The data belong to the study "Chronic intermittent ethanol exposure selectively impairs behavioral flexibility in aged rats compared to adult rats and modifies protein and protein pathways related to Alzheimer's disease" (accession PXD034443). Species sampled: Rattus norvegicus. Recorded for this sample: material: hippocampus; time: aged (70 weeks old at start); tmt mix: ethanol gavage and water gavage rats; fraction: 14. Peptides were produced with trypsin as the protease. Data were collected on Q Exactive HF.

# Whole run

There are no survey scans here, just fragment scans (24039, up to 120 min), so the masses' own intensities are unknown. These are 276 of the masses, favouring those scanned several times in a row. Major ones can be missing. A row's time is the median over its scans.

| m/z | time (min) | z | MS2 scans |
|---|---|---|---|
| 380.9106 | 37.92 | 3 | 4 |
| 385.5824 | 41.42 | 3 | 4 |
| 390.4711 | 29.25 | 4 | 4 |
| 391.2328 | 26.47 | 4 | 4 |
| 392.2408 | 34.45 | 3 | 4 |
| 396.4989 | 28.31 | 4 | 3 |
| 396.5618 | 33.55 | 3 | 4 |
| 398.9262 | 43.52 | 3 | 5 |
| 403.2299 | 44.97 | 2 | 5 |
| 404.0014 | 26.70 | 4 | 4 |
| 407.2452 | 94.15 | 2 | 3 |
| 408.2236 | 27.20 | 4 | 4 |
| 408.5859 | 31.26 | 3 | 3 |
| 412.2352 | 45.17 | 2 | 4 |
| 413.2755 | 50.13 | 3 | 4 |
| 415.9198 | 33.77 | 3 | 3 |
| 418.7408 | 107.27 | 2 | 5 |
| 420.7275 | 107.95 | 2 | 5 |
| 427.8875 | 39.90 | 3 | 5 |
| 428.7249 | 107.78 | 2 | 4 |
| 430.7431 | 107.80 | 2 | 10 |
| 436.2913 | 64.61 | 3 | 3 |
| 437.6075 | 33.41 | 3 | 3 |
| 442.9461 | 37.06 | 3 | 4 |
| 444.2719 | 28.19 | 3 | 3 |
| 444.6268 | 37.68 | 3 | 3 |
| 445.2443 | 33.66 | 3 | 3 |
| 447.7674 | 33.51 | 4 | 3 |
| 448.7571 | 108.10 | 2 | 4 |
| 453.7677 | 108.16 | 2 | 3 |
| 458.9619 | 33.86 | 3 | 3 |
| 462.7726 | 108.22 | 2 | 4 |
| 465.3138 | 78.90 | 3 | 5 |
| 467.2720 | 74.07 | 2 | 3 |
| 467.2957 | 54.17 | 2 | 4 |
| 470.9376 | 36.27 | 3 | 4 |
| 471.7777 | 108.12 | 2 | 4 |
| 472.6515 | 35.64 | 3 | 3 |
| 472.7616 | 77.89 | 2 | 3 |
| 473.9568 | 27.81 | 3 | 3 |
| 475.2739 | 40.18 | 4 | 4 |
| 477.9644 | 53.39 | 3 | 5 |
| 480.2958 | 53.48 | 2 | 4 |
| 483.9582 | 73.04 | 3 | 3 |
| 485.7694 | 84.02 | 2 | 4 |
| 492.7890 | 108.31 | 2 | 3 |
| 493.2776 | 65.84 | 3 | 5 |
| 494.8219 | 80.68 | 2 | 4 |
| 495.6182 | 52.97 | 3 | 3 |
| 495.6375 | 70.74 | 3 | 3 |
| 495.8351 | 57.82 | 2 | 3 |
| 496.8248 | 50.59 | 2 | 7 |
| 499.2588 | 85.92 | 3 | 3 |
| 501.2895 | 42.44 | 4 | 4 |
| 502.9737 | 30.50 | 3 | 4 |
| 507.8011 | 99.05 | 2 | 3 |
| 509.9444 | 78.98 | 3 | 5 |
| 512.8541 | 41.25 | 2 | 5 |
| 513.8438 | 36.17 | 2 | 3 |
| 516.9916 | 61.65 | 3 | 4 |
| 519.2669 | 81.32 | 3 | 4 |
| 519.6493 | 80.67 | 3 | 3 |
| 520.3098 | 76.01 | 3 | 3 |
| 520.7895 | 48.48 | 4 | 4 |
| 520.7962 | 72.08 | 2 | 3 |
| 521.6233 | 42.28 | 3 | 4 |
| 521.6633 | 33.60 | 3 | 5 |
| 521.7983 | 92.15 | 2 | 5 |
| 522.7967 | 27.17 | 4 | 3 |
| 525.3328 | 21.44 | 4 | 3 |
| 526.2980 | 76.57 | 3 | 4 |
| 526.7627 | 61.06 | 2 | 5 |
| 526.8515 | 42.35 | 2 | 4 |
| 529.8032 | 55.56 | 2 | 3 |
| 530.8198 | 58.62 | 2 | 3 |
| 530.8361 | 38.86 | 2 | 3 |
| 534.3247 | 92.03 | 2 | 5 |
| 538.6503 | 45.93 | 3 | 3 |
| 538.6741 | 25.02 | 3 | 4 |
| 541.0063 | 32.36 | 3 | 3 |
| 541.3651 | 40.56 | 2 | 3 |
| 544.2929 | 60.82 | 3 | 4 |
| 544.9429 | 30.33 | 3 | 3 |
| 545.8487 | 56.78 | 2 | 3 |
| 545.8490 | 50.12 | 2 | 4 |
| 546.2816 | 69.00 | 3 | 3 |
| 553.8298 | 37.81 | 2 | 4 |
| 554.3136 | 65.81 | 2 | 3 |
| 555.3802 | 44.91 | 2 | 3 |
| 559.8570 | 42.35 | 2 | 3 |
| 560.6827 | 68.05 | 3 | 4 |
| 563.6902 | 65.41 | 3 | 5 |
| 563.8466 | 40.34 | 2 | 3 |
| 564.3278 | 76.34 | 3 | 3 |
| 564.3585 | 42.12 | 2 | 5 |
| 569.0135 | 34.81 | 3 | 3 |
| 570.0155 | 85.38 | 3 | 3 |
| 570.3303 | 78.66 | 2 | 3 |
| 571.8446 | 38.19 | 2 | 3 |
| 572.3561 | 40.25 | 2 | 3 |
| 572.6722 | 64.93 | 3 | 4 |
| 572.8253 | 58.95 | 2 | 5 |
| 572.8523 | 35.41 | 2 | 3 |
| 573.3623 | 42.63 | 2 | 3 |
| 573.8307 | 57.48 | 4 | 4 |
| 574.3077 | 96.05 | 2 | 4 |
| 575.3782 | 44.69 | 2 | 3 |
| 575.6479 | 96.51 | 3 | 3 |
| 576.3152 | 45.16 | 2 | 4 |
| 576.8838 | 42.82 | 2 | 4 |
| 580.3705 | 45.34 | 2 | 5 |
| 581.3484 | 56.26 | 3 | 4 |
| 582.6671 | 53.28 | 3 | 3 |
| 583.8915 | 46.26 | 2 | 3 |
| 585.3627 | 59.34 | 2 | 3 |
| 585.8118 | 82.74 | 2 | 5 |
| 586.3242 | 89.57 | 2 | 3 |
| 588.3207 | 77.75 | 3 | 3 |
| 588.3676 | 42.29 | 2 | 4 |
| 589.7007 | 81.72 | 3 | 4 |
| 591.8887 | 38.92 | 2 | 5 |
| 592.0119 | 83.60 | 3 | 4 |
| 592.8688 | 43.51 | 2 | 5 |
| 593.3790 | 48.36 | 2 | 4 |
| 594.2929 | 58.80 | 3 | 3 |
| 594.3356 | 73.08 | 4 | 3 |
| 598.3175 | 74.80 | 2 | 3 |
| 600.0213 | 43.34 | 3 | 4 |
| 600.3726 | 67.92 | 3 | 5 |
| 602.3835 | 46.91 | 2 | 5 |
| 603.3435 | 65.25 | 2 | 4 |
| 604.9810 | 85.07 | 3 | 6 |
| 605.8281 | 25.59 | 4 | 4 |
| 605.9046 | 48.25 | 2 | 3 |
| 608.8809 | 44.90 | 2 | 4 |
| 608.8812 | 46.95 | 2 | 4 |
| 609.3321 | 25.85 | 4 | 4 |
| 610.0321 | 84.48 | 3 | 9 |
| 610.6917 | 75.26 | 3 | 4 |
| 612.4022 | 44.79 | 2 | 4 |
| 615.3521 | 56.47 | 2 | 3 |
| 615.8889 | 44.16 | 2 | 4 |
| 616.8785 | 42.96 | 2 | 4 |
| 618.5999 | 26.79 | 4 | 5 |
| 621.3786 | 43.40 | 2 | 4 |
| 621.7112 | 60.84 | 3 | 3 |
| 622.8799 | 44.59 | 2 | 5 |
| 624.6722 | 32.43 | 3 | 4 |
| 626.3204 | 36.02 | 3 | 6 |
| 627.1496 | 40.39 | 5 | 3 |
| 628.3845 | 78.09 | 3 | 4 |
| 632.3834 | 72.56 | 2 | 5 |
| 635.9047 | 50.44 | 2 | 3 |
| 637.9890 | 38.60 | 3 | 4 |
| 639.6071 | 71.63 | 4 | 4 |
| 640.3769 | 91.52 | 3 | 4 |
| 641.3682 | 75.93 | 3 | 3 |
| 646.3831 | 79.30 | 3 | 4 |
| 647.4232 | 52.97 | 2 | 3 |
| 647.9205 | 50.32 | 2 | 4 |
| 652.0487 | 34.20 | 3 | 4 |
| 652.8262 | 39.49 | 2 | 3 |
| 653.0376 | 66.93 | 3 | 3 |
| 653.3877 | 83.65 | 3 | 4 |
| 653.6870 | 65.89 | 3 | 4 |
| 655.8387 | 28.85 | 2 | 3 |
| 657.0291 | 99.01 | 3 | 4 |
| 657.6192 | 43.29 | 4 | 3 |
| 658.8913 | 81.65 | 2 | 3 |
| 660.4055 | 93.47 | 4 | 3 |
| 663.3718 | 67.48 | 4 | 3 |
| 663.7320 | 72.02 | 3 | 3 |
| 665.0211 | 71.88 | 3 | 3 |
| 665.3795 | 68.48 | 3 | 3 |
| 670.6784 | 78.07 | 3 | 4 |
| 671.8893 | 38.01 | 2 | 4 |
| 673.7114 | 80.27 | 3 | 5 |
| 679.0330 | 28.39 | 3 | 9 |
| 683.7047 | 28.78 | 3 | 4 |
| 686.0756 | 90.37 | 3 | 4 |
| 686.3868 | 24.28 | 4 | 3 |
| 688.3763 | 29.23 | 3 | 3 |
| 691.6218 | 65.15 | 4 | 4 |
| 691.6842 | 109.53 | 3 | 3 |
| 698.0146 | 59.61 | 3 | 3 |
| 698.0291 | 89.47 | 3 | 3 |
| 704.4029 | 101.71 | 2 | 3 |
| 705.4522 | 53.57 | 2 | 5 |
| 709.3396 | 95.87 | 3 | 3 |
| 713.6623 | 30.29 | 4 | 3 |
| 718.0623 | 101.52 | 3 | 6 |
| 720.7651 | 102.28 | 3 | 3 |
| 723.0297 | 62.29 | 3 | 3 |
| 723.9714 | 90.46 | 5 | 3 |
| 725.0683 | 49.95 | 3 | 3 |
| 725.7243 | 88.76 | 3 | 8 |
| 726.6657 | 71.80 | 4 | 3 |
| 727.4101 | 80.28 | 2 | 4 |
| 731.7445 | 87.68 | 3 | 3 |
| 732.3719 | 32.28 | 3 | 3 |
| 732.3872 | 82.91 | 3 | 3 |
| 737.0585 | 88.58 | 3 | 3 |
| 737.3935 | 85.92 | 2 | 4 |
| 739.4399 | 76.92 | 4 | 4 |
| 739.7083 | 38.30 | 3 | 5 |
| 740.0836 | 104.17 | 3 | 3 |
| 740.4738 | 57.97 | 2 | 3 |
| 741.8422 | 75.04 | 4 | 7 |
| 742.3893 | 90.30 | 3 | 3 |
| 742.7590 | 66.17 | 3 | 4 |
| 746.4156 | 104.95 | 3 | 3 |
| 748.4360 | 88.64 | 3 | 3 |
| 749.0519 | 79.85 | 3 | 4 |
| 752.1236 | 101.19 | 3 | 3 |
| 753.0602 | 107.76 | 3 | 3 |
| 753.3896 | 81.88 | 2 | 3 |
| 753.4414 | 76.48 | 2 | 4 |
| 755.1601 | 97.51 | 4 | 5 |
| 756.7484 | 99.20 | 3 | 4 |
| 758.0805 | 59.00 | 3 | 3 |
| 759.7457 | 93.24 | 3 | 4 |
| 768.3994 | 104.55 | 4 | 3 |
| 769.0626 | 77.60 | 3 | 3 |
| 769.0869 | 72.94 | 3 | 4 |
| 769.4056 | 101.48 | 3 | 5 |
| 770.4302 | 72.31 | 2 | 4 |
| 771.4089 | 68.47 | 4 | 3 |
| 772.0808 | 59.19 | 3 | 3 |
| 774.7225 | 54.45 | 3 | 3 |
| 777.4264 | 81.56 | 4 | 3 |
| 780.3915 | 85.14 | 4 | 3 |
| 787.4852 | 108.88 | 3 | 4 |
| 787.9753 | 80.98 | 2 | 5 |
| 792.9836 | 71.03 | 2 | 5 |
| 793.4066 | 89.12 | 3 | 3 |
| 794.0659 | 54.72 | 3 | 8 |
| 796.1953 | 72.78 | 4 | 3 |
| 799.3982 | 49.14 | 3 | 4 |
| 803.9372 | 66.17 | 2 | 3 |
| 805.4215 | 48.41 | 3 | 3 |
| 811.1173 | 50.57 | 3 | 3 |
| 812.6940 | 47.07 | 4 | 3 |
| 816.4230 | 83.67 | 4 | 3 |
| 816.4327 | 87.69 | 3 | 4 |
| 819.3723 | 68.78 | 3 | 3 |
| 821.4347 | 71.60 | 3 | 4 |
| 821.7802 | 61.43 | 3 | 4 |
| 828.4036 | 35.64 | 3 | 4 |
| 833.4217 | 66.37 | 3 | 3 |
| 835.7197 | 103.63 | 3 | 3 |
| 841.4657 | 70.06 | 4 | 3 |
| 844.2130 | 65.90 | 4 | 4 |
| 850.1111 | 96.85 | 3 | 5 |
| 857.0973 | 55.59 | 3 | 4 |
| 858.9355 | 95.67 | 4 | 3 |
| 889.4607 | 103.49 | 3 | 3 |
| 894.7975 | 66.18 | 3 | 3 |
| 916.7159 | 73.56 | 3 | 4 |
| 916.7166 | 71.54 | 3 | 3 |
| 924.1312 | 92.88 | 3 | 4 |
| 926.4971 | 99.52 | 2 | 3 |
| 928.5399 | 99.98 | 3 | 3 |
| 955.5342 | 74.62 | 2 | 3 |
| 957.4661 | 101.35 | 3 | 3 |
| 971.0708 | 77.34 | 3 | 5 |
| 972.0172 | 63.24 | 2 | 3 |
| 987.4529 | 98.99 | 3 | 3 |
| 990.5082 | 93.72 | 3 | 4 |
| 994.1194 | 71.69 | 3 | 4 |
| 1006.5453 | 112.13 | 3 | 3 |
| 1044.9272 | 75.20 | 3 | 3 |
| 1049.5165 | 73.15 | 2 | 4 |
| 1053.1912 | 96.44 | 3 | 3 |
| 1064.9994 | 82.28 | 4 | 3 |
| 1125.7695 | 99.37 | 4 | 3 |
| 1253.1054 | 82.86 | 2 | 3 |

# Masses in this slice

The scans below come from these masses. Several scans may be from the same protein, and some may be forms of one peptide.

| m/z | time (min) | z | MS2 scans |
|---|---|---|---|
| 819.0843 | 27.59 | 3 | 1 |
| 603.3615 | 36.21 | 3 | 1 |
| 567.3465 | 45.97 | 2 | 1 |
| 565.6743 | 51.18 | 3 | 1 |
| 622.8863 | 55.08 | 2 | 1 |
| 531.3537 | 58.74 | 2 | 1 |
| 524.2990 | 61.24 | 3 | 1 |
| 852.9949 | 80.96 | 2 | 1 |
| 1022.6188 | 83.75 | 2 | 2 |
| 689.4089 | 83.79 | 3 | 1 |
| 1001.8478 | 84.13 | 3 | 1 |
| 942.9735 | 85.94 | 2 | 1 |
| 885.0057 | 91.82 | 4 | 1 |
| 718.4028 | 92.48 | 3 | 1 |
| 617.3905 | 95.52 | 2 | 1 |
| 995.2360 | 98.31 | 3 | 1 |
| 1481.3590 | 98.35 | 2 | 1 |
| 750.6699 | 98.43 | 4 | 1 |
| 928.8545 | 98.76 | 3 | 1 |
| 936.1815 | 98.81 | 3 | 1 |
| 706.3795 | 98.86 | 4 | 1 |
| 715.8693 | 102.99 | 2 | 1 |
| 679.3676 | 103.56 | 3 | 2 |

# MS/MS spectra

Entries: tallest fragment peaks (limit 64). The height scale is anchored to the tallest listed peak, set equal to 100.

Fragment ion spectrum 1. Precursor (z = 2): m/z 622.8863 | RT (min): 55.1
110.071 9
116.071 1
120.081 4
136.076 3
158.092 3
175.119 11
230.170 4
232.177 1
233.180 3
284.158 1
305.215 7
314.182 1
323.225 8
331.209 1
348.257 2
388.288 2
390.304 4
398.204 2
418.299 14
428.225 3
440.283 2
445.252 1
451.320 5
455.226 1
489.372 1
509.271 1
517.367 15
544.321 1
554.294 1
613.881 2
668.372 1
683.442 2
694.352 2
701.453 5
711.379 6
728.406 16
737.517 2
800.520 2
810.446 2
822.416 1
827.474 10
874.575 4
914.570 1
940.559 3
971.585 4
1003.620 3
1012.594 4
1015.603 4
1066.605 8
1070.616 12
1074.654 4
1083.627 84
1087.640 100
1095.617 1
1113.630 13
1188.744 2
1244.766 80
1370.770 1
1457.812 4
Assignment: (tmtpro)-LVPSVNGVR, 99%
Protein: C-1-tetrahydrofolate synthase, cytoplasmic (Mthfd1, P27653)
Labelled peaks: 158.092 [y1-NH3], 175.119 [y1], 284.158 [internal-VPS], 305.215 [tag ion], 314.182 [y3-NH3], 331.209 [y3], 390.304 [a1], 398.204 [internal-PSVN], 418.299 [b1], 428.225 [y4-NH3], 445.252 [y4], 455.226 [internal-PSVNG], 489.372 [a2], 517.367 [b2], 544.321 [y5], 554.294 [internal-PSVNGV], 613.881 [precursor-H2O++], 683.442 [b4-H2O], 701.453 [b4], 711.379 [y7-NH3], 728.406 [y7], 800.520 [b5], 810.446 [y8-NH3], 827.474 [y8], 914.570 [b6], 971.585 [b7], 1244.766 [precursor]

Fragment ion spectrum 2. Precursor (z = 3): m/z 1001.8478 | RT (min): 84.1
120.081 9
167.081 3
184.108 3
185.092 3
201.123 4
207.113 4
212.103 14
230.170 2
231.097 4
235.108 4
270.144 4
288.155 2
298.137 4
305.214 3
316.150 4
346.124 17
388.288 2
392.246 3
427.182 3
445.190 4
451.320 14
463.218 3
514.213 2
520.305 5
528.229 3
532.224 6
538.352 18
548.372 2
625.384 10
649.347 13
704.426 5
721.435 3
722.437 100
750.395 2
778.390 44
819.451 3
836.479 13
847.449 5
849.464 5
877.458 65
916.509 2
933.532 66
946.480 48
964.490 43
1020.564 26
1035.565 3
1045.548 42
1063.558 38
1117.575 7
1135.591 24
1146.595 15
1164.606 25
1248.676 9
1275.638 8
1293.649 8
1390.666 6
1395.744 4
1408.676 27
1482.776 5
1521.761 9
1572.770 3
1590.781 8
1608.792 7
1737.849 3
Assignment: (tmtpro)-SQEEVSVTEDISFLDSPNPSSK(tmtpro), 99%
Protein: Protein sel-1 homolog 1 (Sel1l, Q80Z70)
Labelled peaks: 120.081 [imm F], 167.081 [internal-SP-H2O], 184.108 [internal-PN-CO], 185.092 [internal-SP], 201.123 [internal-VT], 207.113 [internal-SF-CO], 212.103 [internal-PN], 231.097 [internal-TE], 235.108 [internal-SF], 270.144 [internal-SVT-H2O], 288.155 [internal-SVT], 305.214 [tag ion], 316.150 [internal-EVS], 346.124 [internal-TED], 392.246 [b1], 445.190 [internal-EEVS], 451.320 [y1], 463.218 [internal-DISF], 520.305 [b2], 538.352 [y2], 625.384 [y3], 649.347 [b3], 704.426 [y4-H2O], 722.437 [y4], 750.395 [a4], 778.390 [b4], 819.451 [y5-NH3], 836.479 [y5], 849.464 [a5], 877.458 [b5], 916.509 [y6-NH3], 933.532 [y6], 946.480 [b6-H2O], 964.490 [b6], 1020.564 [y7], 1035.565 [a7], 1045.548 [b7-H2O], 1063.558 [b7], 1117.575 [y8-H2O], 1135.591 [y8], 1146.595 [b8-H2O], 1164.606 [b8], 1248.676 [y9], 1275.638 [b9-H2O], 1293.649 [b9], 1390.666 [b10-H2O], 1395.744 [y10], 1408.676 [b10], 1482.776 [y11], 1521.761 [b11], 1590.781 [b12-H2O], 1608.792 [b12], 1737.849 [b13-H2O]

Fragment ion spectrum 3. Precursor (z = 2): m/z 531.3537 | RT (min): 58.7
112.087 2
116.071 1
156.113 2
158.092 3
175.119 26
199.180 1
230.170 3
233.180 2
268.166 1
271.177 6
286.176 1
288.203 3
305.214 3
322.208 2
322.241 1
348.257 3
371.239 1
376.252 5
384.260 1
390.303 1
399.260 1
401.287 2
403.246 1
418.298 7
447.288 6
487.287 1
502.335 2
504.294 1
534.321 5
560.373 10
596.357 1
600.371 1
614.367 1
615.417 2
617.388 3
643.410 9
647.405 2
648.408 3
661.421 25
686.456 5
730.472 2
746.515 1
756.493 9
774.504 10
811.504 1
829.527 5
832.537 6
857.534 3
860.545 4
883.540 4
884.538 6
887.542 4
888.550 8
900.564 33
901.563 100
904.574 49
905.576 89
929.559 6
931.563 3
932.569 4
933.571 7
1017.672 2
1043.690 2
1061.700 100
Assignment: (tmtpro)-AALTIIR, 50%; else (tmtpro)-AAITILR, 50%
The I/L forms fit the peaks equally well.
Protein: T-complex protein 1 subunit alpha (Tcp1, P28480) (or a close relative)
Labelled peaks for the leading candidate: 112.087 [imm R-NH3], 158.092 [y1-NH3], 175.119 [y1], 268.166 [internal-ALT-H2O], 271.177 [y2-NH3], 286.176 [internal-ALT], 288.203 [y2], 305.214 [tag ion], 348.257 [a1], 376.252 [b1], 384.260 [y3-NH3], 399.260 [internal-ALTI], 401.287 [y3], 447.288 [b2], 502.335 [y4], 560.373 [b3], 615.417 [y5], 643.410 [b4-H2O], 661.421 [b4], 686.456 [y6], 746.515 [a5], 756.493 [b5-H2O], 774.504 [b5], 1061.700 [precursor]

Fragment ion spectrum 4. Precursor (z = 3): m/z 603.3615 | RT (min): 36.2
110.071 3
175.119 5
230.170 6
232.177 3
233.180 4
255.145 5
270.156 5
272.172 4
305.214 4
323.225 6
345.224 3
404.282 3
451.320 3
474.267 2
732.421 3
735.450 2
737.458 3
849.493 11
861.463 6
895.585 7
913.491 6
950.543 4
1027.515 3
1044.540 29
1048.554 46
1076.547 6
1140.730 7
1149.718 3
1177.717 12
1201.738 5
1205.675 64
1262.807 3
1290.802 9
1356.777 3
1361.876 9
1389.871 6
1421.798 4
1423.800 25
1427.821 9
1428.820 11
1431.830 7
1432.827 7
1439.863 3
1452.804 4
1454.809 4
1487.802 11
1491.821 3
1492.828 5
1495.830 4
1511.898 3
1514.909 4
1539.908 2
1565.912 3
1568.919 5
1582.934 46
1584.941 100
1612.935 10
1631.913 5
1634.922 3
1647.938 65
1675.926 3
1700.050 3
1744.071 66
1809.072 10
Assignment: (tmtpro)-GK(tmtpro)TPGQIVM(ox)PR, 90%
Protein: Inosine triphosphate pyrophosphatase (Itpa, D3ZW55)
Labelled peaks: 175.119 [y1], 255.145 [y2-NH3], 272.172 [y2], 305.214 [tag ion], 849.493 [y8-CH4SO], 895.585 [b3], 913.491 [y8], 950.543 [y9-CH4SO], 1149.718 [a6], 1177.717 [b6], 1262.807 [a7], 1290.802 [b7], 1361.876 [a8], 1389.871 [b8], 1428.820 [y10-H2O]

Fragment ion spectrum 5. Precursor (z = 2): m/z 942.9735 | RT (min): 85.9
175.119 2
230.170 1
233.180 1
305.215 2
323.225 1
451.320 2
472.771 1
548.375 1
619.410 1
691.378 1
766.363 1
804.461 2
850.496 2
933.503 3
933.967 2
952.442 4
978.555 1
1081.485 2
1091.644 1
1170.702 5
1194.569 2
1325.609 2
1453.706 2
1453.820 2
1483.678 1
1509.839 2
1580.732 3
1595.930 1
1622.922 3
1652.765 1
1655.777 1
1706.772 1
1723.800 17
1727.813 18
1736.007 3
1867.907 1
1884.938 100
Assignment: (tmtpro)-PGTMIEWGNYWAR, 90%
Protein: Glioblastoma amplified sequence (Nipsnap2, Q5RK08)
Labelled peaks: 175.119 [y1], 305.215 [tag ion], 691.378 [b4], 766.363 [y6], 804.461 [b5], 933.503 [b6], 933.967 [precursor-H2O++], 952.442 [y7], 1081.485 [y8], 1194.569 [y9], 1325.609 [y10], 1453.706 [b10], 1483.678 [y12], 1884.938 [precursor]

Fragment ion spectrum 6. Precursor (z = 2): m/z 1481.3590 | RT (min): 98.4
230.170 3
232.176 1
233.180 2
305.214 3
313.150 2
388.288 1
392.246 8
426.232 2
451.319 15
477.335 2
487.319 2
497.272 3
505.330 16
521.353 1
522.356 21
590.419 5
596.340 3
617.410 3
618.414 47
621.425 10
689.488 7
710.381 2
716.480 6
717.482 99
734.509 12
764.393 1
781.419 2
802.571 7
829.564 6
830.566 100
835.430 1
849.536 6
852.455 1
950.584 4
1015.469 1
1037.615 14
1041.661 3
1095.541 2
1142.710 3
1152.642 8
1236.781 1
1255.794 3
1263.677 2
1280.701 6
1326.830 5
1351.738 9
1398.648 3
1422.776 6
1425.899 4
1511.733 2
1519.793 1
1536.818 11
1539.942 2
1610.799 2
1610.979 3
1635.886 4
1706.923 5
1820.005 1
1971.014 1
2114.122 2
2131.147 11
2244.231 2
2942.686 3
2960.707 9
Assignment: (tmtpro)-SLLVIPNTLAVNAAQDSTDLVAK(tmtpro), 99%
Protein: T-complex protein 1 subunit alpha (Tcp1, P28480)
Labelled peaks: 305.214 [tag ion], 313.150 [internal-PNT], 392.246 [b1], 426.232 [internal-IPNT], 451.319 [y1], 477.335 [a2], 487.319 [b2-H2O], 497.272 [internal-PNTLA], 505.330 [b2], 522.356 [y2], 590.419 [a3], 596.340 [internal-PNTLAV], 618.414 [b3], 621.425 [y3], 689.488 [a4], 717.482 [b4], 734.509 [y4], 802.571 [a5], 830.566 [b5], 849.536 [y5], 950.584 [y6], 1037.615 [y7], 1041.661 [b7], 1142.710 [b8], 1152.642 [y8], 1255.794 [b9], 1263.677 [y9-NH3], 1280.701 [y9], 1326.830 [b10], 1351.738 [y10], 1422.776 [y11], 1425.899 [b11], 1519.793 [y12-NH3], 1536.818 [y12], 1539.942 [b12], 1610.979 [b13], 1635.886 [y13], 1706.923 [y14], 1820.005 [y15], 2114.122 [y18-H2O]

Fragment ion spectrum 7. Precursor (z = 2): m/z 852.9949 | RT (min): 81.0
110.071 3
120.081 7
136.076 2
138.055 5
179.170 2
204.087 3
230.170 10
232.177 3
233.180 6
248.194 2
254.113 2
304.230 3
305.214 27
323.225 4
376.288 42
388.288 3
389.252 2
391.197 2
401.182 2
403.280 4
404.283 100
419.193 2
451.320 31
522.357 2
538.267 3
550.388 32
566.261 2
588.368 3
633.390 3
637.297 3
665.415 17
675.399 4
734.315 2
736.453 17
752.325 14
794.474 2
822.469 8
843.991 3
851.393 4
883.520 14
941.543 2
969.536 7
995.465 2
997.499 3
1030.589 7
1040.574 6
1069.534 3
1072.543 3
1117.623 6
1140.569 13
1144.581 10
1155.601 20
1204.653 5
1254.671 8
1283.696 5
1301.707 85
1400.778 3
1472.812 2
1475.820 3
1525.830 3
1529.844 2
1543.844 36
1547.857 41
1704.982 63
Assignment: (tmtpro)-VPSSFFADVK(tmtpro), 99%
Protein: Receptor-type tyrosine-protein phosphatase N2 (Ptprn2, Q63475)
Labelled peaks: 120.081 [imm F], 305.214 [tag ion], 376.288 [a1], 404.283 [b1], 419.193 [internal-PSSF], 451.320 [y1], 550.388 [y2], 566.261 [internal-PSSFF], 588.368 [b3], 637.297 [internal-PSSFFA], 665.415 [y3], 675.399 [b4], 736.453 [y4], 794.474 [a5], 822.469 [b5], 843.991 [precursor-H2O++], 883.520 [y5], 941.543 [a6], 969.536 [b6], 1030.589 [y6], 1040.574 [b7], 1117.623 [y7], 1155.601 [b8], 1204.653 [y8], 1254.671 [b9], 1283.696 [y9-H2O], 1301.707 [y9], 1704.982 [precursor]

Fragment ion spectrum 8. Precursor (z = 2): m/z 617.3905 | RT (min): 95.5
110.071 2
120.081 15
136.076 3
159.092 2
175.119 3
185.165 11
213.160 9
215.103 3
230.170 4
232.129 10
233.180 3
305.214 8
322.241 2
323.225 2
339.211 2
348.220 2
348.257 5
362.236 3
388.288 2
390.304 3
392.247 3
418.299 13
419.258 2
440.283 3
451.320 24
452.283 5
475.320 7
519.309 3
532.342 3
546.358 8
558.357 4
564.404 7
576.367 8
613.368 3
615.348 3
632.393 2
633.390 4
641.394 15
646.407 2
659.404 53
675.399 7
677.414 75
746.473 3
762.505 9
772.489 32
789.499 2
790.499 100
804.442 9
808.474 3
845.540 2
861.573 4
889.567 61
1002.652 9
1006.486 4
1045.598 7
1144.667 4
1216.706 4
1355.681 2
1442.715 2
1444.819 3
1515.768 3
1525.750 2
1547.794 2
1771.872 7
Assignment: (tmtpro)-GLTTLVLVN, 99%
Protein: Constitutive coactivator of peroxisome proliferator-activated receptor gamma (Fam120b, A0A0G2K8J8)
Labelled peaks: 185.165 [internal-LV-CO], 213.160 [internal-LV], 215.103 [y2-NH3], 232.129 [y2], 305.214 [tag ion], 362.236 [b1], 475.320 [b2], 558.357 [b3-H2O], 576.367 [b3], 659.404 [b4-H2O], 677.414 [b4], 762.505 [a5], 772.489 [b5-H2O], 790.499 [b5], 861.573 [a6], 889.567 [b6], 1002.652 [b7]

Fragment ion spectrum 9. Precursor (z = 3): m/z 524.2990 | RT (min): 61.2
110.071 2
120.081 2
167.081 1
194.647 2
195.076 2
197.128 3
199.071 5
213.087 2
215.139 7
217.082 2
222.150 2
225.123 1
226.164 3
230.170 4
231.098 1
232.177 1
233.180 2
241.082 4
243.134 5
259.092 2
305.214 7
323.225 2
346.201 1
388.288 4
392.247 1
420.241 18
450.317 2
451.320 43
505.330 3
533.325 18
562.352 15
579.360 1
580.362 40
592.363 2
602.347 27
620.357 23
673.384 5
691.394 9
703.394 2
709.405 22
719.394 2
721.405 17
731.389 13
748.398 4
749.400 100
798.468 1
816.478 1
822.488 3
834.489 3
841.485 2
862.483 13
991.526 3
Assignment: (tmtpro)-DLSELEEK(tmtpro), 99%
Protein: Leucine carboxyl methyltransferase 1 (Lcmt1, Q6P4Z6)
Labelled peaks: 199.071 [internal-SE-H2O], 215.139 [internal-EL-CO], 217.082 [internal-SE], 225.123 [internal-EL-H2O], 226.164 [y1++], 231.098 [internal-EE-CO], 241.082 [internal-EE-H2O], 243.134 [internal-EL], 259.092 [internal-EE], 305.214 [tag ion], 346.201 [y3-H2O++], 392.247 [a1], 420.241 [b1], 451.320 [y1], 505.330 [a2], 533.325 [b2], 562.352 [y2-H2O], 580.362 [y2], 592.363 [a3], 602.347 [b3-H2O], 620.357 [b3], 691.394 [y3-H2O], 709.405 [y3], 721.405 [a4], 731.389 [b4-H2O], 749.400 [b4], 822.488 [y4], 834.489 [a5], 862.483 [b5], 991.526 [b6]

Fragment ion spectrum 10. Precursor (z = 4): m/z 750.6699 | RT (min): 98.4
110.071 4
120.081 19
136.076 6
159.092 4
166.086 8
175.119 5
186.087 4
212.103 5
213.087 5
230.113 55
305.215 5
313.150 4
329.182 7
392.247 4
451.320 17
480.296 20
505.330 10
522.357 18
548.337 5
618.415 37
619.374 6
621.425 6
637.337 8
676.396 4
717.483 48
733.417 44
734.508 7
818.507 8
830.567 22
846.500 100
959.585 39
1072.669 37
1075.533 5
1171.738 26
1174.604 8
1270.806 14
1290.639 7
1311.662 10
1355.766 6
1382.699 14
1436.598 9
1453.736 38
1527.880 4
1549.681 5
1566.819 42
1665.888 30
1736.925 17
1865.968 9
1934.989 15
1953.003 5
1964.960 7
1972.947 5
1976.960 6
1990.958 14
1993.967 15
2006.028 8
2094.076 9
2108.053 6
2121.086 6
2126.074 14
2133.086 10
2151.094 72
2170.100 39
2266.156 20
Assignment: (tmtpro)-SLLVIPNTLAVNAAQDSTDLVAK(tmtpro) + a calcium ion in place of two protons (+37.947 Da) (site open), 40%
Protein: T-complex protein 1 subunit alpha (Tcp1, P28480), if the peptide is right
Labelled peaks: 305.215 [tag ion], 313.150 [internal-PNT], 329.182 [internal-NTL], 392.247 [b1], 451.320 [y1], 505.330 [b2], 522.357 [y2], 618.415 [b3], 621.425 [y3], 717.483 [b4], 734.508 [y4], 830.567 [b5], 2170.100 [y18], 2266.156 [b19]

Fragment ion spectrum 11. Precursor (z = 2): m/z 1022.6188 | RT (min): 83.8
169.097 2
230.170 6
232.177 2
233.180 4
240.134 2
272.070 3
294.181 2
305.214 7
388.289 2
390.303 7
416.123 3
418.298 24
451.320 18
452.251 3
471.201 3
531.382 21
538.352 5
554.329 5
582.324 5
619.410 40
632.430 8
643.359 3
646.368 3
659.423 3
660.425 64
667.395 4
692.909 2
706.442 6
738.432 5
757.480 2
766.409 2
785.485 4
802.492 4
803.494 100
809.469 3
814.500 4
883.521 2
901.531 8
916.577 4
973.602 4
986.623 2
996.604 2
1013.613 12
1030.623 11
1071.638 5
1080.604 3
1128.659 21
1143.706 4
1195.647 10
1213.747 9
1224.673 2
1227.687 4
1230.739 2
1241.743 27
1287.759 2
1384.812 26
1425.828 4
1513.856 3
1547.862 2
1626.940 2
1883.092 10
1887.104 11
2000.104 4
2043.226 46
Assignment: (tmtpro)-LLEPGSLGGIPSPAK(tmtpro), 99%
Protein: Mitochondrial import inner membrane translocase subunit Tim22 (Timm22, Q9JKW1)
Labelled peaks: 169.097 [internal-PA], 305.214 [tag ion], 390.303 [a1], 418.298 [b1], 451.320 [y1], 531.382 [b2], 619.410 [y3], 632.430 [a3], 660.425 [b3], 692.909 [y12++], 706.442 [y4], 757.480 [b4], 785.485 [y5-H2O], 803.494 [y5], 814.500 [b5], 883.521 [b6-H2O], 901.531 [b6], 916.577 [y6], 973.602 [y7], 996.604 [b7-H2O], 1013.613 [precursor-H2O++], 1030.623 [y8], 1071.638 [b8], 1128.659 [b9], 1143.706 [y9], 1213.747 [a10], 1230.739 [y10], 1241.743 [b10], 1287.759 [y11], 1384.812 [y12], 1425.828 [b12], 1513.856 [y13], 1626.940 [y14]

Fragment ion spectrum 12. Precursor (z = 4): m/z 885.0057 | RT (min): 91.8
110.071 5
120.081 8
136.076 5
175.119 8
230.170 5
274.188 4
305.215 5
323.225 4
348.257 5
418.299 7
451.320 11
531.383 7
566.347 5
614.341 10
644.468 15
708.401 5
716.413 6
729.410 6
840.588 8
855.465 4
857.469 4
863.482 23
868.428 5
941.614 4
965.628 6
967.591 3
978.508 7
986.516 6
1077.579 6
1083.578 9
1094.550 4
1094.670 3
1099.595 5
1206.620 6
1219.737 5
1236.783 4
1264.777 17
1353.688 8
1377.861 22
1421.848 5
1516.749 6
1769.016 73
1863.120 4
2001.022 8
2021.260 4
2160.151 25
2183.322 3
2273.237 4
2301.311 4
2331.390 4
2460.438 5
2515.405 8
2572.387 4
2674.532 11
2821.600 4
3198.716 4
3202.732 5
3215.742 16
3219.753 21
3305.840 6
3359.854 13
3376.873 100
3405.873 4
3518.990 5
Assignment: (tmtpro)-LK(tmtpro)DEGLLPNK(tmtpro)YFEVDFPMIVTR, 99%
Protein: Leucine carboxyl methyltransferase 1 (Lcmt1, Q6P4Z6)
Labelled peaks: 120.081 [imm F], 136.076 [imm Y], 175.119 [y1], 305.215 [tag ion], 418.299 [b1], 716.413 [y6], 863.482 [y7], 965.628 [b3], 978.508 [y8], 1077.579 [y9], 1083.578 [internal-PNK(tmtpro)YFE], 1094.670 [b4], 1206.620 [y10], 1236.783 [a6], 1264.777 [b6], 1353.688 [y11], 1377.861 [b7], 1516.749 [y12], 1769.016 [precursor++], 2021.260 [b10], 2160.151 [y15], 2273.237 [y16], 2331.390 [b12], 2460.438 [b13], 2572.387 [y19], 2674.532 [b15], 2821.600 [b16]
Likely interfering peptide: (tmtpro)-LILPVGPAGGNQMLEQYDK(tmtpro), charge 3, m/z 884.50; its peaks: 451.320 [y1], 531.383 [b2], 566.347 [y2], 644.468 [b3], 729.410 [y3], 840.588 [b5], 857.469 [y4], 986.516 [y5], 1099.595 [y6], 1421.848 [b12]

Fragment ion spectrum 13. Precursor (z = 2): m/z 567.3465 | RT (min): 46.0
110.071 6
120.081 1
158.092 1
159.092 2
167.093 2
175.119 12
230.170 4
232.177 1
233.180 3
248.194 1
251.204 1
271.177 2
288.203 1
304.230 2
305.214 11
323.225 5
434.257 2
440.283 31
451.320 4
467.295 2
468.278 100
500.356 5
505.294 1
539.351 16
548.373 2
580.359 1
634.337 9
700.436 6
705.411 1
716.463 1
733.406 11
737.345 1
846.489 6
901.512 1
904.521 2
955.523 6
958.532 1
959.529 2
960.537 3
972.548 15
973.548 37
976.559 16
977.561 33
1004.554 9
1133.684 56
Assignment: (tmtpro)-EAEVIIR, 90%
Protein: Organic cation/carnitine transporter 2 (Slc22a5, O70594)
Labelled peaks: 158.092 [y1-NH3], 175.119 [y1], 271.177 [y2-NH3], 288.203 [y2], 305.214 [tag ion], 434.257 [b1], 500.356 [y4], 505.294 [b2], 634.337 [b3], 700.436 [y6], 705.411 [a4], 733.406 [b4], 846.489 [b5], 1133.684 [precursor]

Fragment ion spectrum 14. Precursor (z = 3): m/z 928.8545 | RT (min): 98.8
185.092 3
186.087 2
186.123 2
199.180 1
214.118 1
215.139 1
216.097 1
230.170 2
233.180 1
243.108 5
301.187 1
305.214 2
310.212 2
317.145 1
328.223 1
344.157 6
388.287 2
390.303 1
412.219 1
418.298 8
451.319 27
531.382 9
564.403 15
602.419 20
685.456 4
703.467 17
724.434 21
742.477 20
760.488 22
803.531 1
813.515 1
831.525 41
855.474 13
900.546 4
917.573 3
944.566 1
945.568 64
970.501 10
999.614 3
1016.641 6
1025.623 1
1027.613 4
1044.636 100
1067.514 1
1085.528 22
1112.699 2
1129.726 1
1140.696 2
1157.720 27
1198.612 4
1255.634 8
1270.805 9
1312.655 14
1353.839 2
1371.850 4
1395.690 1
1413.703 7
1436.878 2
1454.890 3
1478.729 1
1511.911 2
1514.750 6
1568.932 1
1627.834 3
Assignment: (tmtpro)-ILATGANVILTTGGIDDMC(cam)LK(tmtpro), 99%
Protein: T-complex protein 1 subunit alpha (Tcp1, P28480)
Labelled peaks: 186.087 [internal-AN], 186.123 [internal-NV-CO], 214.118 [internal-NV], 215.139 [internal-LT], 216.097 [internal-TGG], 243.108 [internal-GAN], 305.214 [tag ion], 310.212 [internal-ILT-H2O], 317.145 [internal-TTGG], 328.223 [internal-ILT], 344.157 [internal-TGAN], 390.303 [a1], 418.298 [b1], 451.319 [y1], 531.382 [b2], 564.403 [y2], 602.419 [b3], 685.456 [b4-H2O], 703.467 [b4], 724.434 [y3], 742.477 [b5-H2O], 760.488 [b5], 803.531 [a6], 813.515 [b6-H2O], 831.525 [b6], 855.474 [y4], 917.573 [a7], 945.568 [b7], 970.501 [y5], 1016.641 [a8], 1027.613 [b8-NH3], 1044.636 [b8], 1067.514 [y6-H2O], 1085.528 [y6], 1129.726 [a9], 1140.696 [b9-NH3], 1157.720 [b9], 1198.612 [y7], 1255.634 [y8], 1270.805 [b10], 1312.655 [y9], 1353.839 [b11-H2O], 1371.850 [b11], 1395.690 [y10-H2O], 1413.703 [y10], 1454.890 [b12-H2O], 1511.911 [b13-H2O], 1514.750 [y11], 1568.932 [b14-H2O], 1627.834 [y12]

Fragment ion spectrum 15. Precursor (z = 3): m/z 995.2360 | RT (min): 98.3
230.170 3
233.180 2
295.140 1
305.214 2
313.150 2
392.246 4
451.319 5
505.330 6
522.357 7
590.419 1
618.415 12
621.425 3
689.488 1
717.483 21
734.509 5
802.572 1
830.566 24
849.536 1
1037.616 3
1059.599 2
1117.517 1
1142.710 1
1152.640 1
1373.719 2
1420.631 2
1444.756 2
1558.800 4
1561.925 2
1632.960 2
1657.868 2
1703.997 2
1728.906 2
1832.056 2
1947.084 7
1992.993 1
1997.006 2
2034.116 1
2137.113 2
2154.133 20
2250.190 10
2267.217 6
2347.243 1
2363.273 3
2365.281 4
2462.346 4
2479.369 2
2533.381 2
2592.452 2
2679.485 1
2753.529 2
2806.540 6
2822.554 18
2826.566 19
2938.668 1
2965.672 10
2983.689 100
Assignment: unknown

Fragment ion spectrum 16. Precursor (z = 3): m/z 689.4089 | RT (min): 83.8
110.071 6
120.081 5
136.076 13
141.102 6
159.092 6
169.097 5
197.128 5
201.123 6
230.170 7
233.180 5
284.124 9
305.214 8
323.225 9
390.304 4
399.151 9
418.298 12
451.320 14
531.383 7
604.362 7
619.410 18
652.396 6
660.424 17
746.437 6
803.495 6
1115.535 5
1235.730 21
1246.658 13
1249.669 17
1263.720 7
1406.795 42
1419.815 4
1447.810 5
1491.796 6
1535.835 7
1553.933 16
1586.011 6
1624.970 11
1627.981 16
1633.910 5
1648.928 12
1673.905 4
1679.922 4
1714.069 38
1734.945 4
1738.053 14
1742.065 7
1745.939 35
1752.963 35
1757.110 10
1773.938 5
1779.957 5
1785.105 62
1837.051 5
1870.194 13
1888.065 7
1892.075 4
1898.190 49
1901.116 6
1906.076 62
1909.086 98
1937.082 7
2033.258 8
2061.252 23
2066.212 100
Assignment: unknown

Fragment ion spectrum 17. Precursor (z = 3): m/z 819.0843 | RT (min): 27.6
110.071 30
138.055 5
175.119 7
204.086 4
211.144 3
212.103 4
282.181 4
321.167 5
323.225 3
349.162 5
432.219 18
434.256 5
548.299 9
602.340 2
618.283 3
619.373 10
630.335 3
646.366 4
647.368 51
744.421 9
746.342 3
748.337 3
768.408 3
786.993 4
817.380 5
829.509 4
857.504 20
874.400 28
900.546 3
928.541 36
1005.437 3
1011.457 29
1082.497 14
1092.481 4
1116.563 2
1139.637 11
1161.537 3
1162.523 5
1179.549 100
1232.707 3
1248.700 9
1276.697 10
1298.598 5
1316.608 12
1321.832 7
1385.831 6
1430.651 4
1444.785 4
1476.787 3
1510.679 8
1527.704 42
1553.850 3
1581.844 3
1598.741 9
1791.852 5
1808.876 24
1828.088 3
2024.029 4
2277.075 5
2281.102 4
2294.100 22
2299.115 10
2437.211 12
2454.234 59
Assignment: (tmtpro)-EGGVPLAPNHPAHGAQADQER, 99%
Protein: Autophagy-related protein 13 (Atg13, A0A8I5Y5V4)
Labelled peaks: 110.071 [imm H], 175.119 [y1], 211.144 [internal-PL], 212.103 [internal-PN], 282.181 [internal-PLA], 349.162 [internal-PNH], 432.219 [y3], 434.256 [b1], 548.299 [b3], 618.283 [y5], 619.373 [a4], 630.335 [b10-NH3++], 647.368 [b4], 744.421 [b5], 746.342 [y6], 817.380 [y7], 829.509 [a6], 857.504 [b6], 874.400 [y8], 900.546 [a7], 928.541 [b7], 1011.457 [y9], 1082.497 [y10], 1139.637 [b9], 1161.537 [y11-H2O], 1162.523 [y11-NH3], 1179.549 [y11], 1248.700 [a10], 1276.697 [b10], 1298.598 [y12-H2O], 1316.608 [y12], 1430.651 [y13], 1444.785 [b12], 1510.679 [y14-NH3], 1527.704 [y14], 1553.850 [a13], 1581.844 [b13], 1598.741 [y15], 1791.852 [y17-NH3], 1808.876 [y17], 2024.029 [b18]

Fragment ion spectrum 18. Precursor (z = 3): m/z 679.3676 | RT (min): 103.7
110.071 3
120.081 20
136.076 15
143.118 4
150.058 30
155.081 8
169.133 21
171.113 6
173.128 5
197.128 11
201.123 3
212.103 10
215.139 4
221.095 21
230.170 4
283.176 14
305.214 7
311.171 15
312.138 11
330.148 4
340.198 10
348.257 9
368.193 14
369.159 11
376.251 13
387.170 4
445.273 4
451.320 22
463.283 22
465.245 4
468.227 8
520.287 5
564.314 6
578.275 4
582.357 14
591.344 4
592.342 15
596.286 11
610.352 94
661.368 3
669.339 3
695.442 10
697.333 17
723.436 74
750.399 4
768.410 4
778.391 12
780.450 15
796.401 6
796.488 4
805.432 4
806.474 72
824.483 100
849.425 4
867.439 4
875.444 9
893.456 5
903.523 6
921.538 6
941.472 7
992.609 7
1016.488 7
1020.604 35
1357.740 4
Assignment: (tmtpro)-ASFITPVPGGVGPMTVAM, 99%
Protein: C-1-tetrahydrofolate synthase, cytoplasmic (Mthfd1, P27653) (or a close relative)
Labelled peaks: 120.081 [imm F], 143.118 [internal-VA-CO], 150.058 [y1], 155.081 [internal-PG], 169.133 [internal-PV-CO], 171.113 [internal-VA], 173.128 [internal-TV-CO], 197.128 [internal-PV], 201.123 [internal-TV], 212.103 [internal-PGG], 215.139 [internal-IT], 221.095 [y2], 305.214 [tag ion], 311.171 [internal-VPGG], 312.138 [internal-PMT-H2O], 330.148 [internal-PMT], 348.257 [a1], 368.193 [internal-PGGVG], 376.251 [b1], 387.170 [internal-GPMT], 445.273 [b2-H2O], 463.283 [b2], 465.245 [internal-PGGVGP], 582.357 [a3], 592.342 [b3-H2O], 610.352 [b3], 695.442 [a4], 723.436 [b4], 796.488 [a5], 806.474 [b5-H2O], 824.483 [b5], 903.523 [b6-H2O], 921.538 [b6], 992.609 [a7], 1016.488 [y11], 1020.604 [b7]

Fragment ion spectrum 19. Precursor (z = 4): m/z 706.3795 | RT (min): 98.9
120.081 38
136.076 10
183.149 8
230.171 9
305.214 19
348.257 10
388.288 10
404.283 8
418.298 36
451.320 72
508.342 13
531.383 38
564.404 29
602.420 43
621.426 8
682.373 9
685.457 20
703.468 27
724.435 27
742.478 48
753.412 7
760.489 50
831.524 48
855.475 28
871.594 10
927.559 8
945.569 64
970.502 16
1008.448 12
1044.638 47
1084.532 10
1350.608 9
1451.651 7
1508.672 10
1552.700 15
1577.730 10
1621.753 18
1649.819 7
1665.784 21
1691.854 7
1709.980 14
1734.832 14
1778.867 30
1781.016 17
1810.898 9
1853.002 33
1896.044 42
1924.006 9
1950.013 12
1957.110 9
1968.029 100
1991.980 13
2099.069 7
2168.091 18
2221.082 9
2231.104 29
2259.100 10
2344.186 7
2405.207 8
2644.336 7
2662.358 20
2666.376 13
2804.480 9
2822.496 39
Against scan 14, the neutral mass is about 37.95 Da heavier. The peaks in common include that scan's b6, b7, b8, y1, y2, y3, y4 and y5. Moved by the same mass: scan 14's y9 to 1350.608, y10 to 1451.651, y11 to 1552.700, y12 to 1665.784.
Assignment: (tmtpro)-ILATGANVILTTGGIDDMC(cam)LK(tmtpro), carrying a calcium ion in place of two protons (+37.947 Da) at an undetermined site, 90%
Protein: T-complex protein 1 subunit alpha (Tcp1, P28480)
Labelled peaks: 305.214 [tag ion], 418.298 [b1], 451.320 [y1], 531.383 [b2], 564.404 [y2], 602.420 [b3], 685.457 [b4-H2O], 703.468 [b4], 724.435 [y3], 742.478 [b5-H2O], 760.489 [b5], 831.524 [b6], 855.475 [y4], 927.559 [b7-H2O], 945.569 [b7], 970.502 [y5], 1044.638 [b8], 1350.608 [y9], 1451.651 [y10], 1552.700 [y11], 1665.784 [y12], 1778.867 [y13], 1853.002 [b16], 1950.013 [b17-H2O], 1968.029 [b17], 1991.980 [y15], 2099.069 [b18], 2221.082 [y18], 2231.104 [a19], 2259.100 [b19], 2405.207 [y20], 2822.496 [precursor]

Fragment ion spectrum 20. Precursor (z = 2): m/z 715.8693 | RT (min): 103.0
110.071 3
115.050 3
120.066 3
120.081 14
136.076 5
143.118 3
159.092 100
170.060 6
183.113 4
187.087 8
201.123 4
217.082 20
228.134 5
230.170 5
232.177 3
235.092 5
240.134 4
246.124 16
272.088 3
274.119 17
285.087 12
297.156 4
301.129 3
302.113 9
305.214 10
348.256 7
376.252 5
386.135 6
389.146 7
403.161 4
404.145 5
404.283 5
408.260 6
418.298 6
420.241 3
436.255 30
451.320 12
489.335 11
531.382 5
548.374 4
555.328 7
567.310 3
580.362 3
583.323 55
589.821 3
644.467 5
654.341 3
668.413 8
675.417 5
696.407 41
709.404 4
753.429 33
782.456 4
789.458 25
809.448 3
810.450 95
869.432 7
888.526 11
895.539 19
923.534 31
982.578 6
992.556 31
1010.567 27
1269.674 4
Assignment: no peptide assigned

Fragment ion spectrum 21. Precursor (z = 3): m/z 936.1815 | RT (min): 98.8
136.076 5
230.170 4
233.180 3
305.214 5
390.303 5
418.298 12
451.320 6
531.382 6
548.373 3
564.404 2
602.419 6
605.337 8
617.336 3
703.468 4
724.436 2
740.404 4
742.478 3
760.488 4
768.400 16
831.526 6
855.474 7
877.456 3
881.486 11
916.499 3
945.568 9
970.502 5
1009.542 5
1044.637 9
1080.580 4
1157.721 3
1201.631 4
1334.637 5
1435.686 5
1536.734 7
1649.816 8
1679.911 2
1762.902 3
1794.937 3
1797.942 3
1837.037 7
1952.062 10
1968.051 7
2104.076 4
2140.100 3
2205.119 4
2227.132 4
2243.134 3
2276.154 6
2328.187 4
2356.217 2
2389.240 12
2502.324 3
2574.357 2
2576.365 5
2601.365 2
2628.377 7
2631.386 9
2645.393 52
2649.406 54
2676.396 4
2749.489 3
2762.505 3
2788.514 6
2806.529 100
Against scan 14, the neutral mass is about 21.98 Da heavier. Shared peaks include that scan's b7, b8, b9, y1, y2, y3, y4 and y5. Shifted by that mass: that scan's y9 to 1334.637, y10 to 1435.686, y11 to 1536.734, y12 to 1649.816.
Assignment: (tmtpro)-ILATGANVILTTGGIDDMC(cam)LK(tmtpro), carrying a sodium ion in place of a proton (+21.982 Da) at an undetermined site, 90%
Protein: T-complex protein 1 subunit alpha (Tcp1, P28480)
Labelled peaks: 305.214 [tag ion], 390.303 [a1], 418.298 [b1], 451.320 [y1], 531.382 [b2], 564.404 [y2], 602.419 [b3], 703.468 [b4], 724.436 [y3], 742.478 [b5-H2O], 760.488 [b5], 831.526 [b6], 855.474 [y4], 945.568 [b7], 970.502 [y5], 1044.637 [b8], 1157.721 [b9], 1334.637 [y9], 1435.686 [y10], 1536.734 [y11], 1649.816 [y12], 1762.902 [y13], 1837.037 [b16], 1952.062 [b17], 2104.076 [y17], 2205.119 [y18], 2243.134 [b19], 2276.154 [y19], 2356.217 [b20], 2389.240 [y20], 2806.529 [precursor]

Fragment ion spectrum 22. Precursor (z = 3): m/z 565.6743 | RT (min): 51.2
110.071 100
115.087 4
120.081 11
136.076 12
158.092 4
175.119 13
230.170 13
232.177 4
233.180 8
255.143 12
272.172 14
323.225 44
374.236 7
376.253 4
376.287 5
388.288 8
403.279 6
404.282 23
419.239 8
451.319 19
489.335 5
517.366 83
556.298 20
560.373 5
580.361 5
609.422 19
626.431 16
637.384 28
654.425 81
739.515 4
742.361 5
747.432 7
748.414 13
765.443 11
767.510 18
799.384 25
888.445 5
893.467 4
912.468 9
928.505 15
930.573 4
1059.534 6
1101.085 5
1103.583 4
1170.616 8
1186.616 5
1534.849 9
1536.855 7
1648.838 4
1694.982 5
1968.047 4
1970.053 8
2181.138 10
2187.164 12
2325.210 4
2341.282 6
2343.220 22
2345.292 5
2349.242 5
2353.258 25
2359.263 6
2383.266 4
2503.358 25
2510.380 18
Assignment: (tmtpro)-VLHLYQGEK(tmtpro), 99%
Protein: Constitutive coactivator of peroxisome proliferator-activated receptor gamma (Fam120b, A0A0G2K8J8)
Labelled peaks: 110.071 [imm H], 136.076 [imm Y], 376.287 [a1], 404.282 [b1], 451.319 [y1], 517.366 [b2], 580.361 [y2], 626.431 [a3], 637.384 [y3], 654.425 [b3], 739.515 [a4], 747.432 [y4-H2O], 748.414 [y4-NH3], 765.443 [y4], 767.510 [b4], 928.505 [y5], 930.573 [b5]

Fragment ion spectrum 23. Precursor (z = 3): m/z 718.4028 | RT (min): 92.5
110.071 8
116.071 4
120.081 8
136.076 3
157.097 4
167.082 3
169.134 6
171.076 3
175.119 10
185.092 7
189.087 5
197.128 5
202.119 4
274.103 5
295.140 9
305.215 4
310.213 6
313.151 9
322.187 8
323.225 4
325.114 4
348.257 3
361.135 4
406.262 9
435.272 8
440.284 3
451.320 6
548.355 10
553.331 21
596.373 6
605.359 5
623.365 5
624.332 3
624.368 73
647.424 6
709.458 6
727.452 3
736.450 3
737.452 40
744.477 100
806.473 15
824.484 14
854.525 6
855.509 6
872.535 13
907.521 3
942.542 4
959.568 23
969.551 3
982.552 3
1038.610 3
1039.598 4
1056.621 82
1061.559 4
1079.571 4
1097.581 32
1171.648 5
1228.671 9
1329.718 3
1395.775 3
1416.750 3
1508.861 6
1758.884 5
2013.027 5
Assignment: (tmtpro)-TFALSTGDPSQPVLLFR, 99%
Protein: Inosine triphosphate pyrophosphatase (Itpa, D3ZW55)
Labelled peaks: 120.081 [imm F], 157.097 [internal-PS-CO], 167.082 [internal-PS-H2O], 169.134 [internal-PV-CO], 171.076 [internal-ST-H2O], 175.119 [y1], 185.092 [internal-PS], 189.087 [internal-ST], 197.128 [internal-PV], 274.103 [internal-TGD], 295.140 [internal-PSQ-H2O], 305.215 [tag ion], 310.213 [internal-PVL], 313.151 [internal-PSQ], 322.187 [y2], 361.135 [internal-STGD], 406.262 [b1], 435.272 [y3], 548.355 [y4], 553.331 [b2], 596.373 [a3], 624.368 [b3], 647.424 [y5], 709.458 [a4], 727.452 [y6-NH3], 737.452 [b4], 744.477 [y6], 806.473 [b5-H2O], 824.484 [b5], 855.509 [y7-NH3], 872.535 [y7], 907.521 [b6-H2O], 942.542 [y8-NH3], 959.568 [y8], 982.552 [b7], 1038.610 [y9-H2O], 1039.598 [y9-NH3], 1056.621 [y9], 1079.571 [b8-H2O], 1097.581 [b8], 1171.648 [y10], 1228.671 [y11], 1329.718 [y12], 1416.750 [y13]

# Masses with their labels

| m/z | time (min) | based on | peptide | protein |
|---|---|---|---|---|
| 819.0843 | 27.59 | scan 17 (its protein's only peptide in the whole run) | (tmtpro)-EGGVPLAPNHPAHGAQADQER | Atg13 (rests on one peptide) |
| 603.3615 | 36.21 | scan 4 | (tmtpro)-GK(tmtpro)TPGQIVM(ox)PR | Itpa |
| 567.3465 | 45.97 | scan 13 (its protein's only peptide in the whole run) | (tmtpro)-EAEVIIR | Slc22a5 (rests on one peptide) |
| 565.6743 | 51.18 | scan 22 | (tmtpro)-VLHLYQGEK(tmtpro) | Fam120b |
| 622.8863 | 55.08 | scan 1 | (tmtpro)-LVPSVNGVR | Mthfd1 |
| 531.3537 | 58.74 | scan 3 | (tmtpro)-AALTIIR (I or L uncertain) | Tcp1 (or a close relative) |
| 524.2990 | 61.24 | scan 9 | (tmtpro)-DLSELEEK(tmtpro) | Lcmt1 |
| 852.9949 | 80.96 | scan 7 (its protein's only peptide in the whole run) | (tmtpro)-VPSSFFADVK(tmtpro) | Ptprn2 (rests on one peptide) |
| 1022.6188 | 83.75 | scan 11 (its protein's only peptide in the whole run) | (tmtpro)-LLEPGSLGGIPSPAK(tmtpro) | Timm22 (rests on one peptide) |
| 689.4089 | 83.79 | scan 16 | unassigned | - |
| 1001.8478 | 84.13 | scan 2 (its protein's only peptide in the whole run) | (tmtpro)-SQEEVSVTEDISFLDSPNPSSK(tmtpro) | Sel1l (rests on one peptide) |
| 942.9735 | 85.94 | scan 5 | (tmtpro)-PGTMIEWGNYWAR | Nipsnap2 |
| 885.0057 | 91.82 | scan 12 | (tmtpro)-LK(tmtpro)DEGLLPNK(tmtpro)YFEVDFPMIVTR | Lcmt1 |
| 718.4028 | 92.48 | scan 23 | (tmtpro)-TFALSTGDPSQPVLLFR | Itpa |
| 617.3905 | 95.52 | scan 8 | (tmtpro)-GLTTLVLVN | Fam120b |
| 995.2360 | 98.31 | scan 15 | unassigned | - |
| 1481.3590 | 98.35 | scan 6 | (tmtpro)-SLLVIPNTLAVNAAQDSTDLVAK(tmtpro) | Tcp1 |
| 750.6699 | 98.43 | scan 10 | (tmtpro)-SLLVIPNTLAVNAAQDSTDLVAK(tmtpro) with a calcium ion in place of two protons (+37.947 Da); the site is not settled (only a guess) | Tcp1, if the peptide is right |
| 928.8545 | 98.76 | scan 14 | (tmtpro)-ILATGANVILTTGGIDDMC(cam)LK(tmtpro) | Tcp1 |
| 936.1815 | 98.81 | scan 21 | (tmtpro)-ILATGANVILTTGGIDDMC(cam)LK(tmtpro) with a sodium ion in place of a proton (+21.982 Da) (unlocalised) | Tcp1 |
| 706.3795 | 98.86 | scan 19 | (tmtpro)-ILATGANVILTTGGIDDMC(cam)LK(tmtpro), carrying a calcium ion in place of two protons (+37.947 Da) at an undetermined site | Tcp1 |
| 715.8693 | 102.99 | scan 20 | unassigned | - |
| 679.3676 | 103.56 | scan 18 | (tmtpro)-ASFITPVPGGVGPMTVAM | Mthfd1 (or a close relative) |

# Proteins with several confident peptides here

- Scans 1 and 18: 2 peptides of C-1-tetrahydrofolate synthase, cytoplasmic (Mthfd1, P27653). These scans cover residues 265-282 and 479-487 of its 935 residues. 1 of the peptides could also come from a close relative.
- Scans 3, 6, 14, 19 and 21: 3 peptides of T-complex protein 1 subunit alpha (Tcp1, P28480). These scans cover residues 278-298, 444-466 and 520-526 of its 556 residues. 1 of the peptides could also come from a close relative. Scan 10 may belong here too.
- Scans 4 and 23: 2 peptides of Inosine triphosphate pyrophosphatase (Itpa, D3ZW55). These scans cover residues 117-144 of its 198 residues.
- Scans 8 and 22: 2 peptides of Constitutive coactivator of peroxisome proliferator-activated receptor gamma (Fam120b, A0A0G2K8J8). These scans cover residues 274-282 and 656-664 of its 789 residues.
- Scans 9 and 12: 2 peptides of Leucine carboxyl methyltransferase 1 (Lcmt1, Q6P4Z6). These scans cover residues 106-127 and 172-179 of its 332 residues.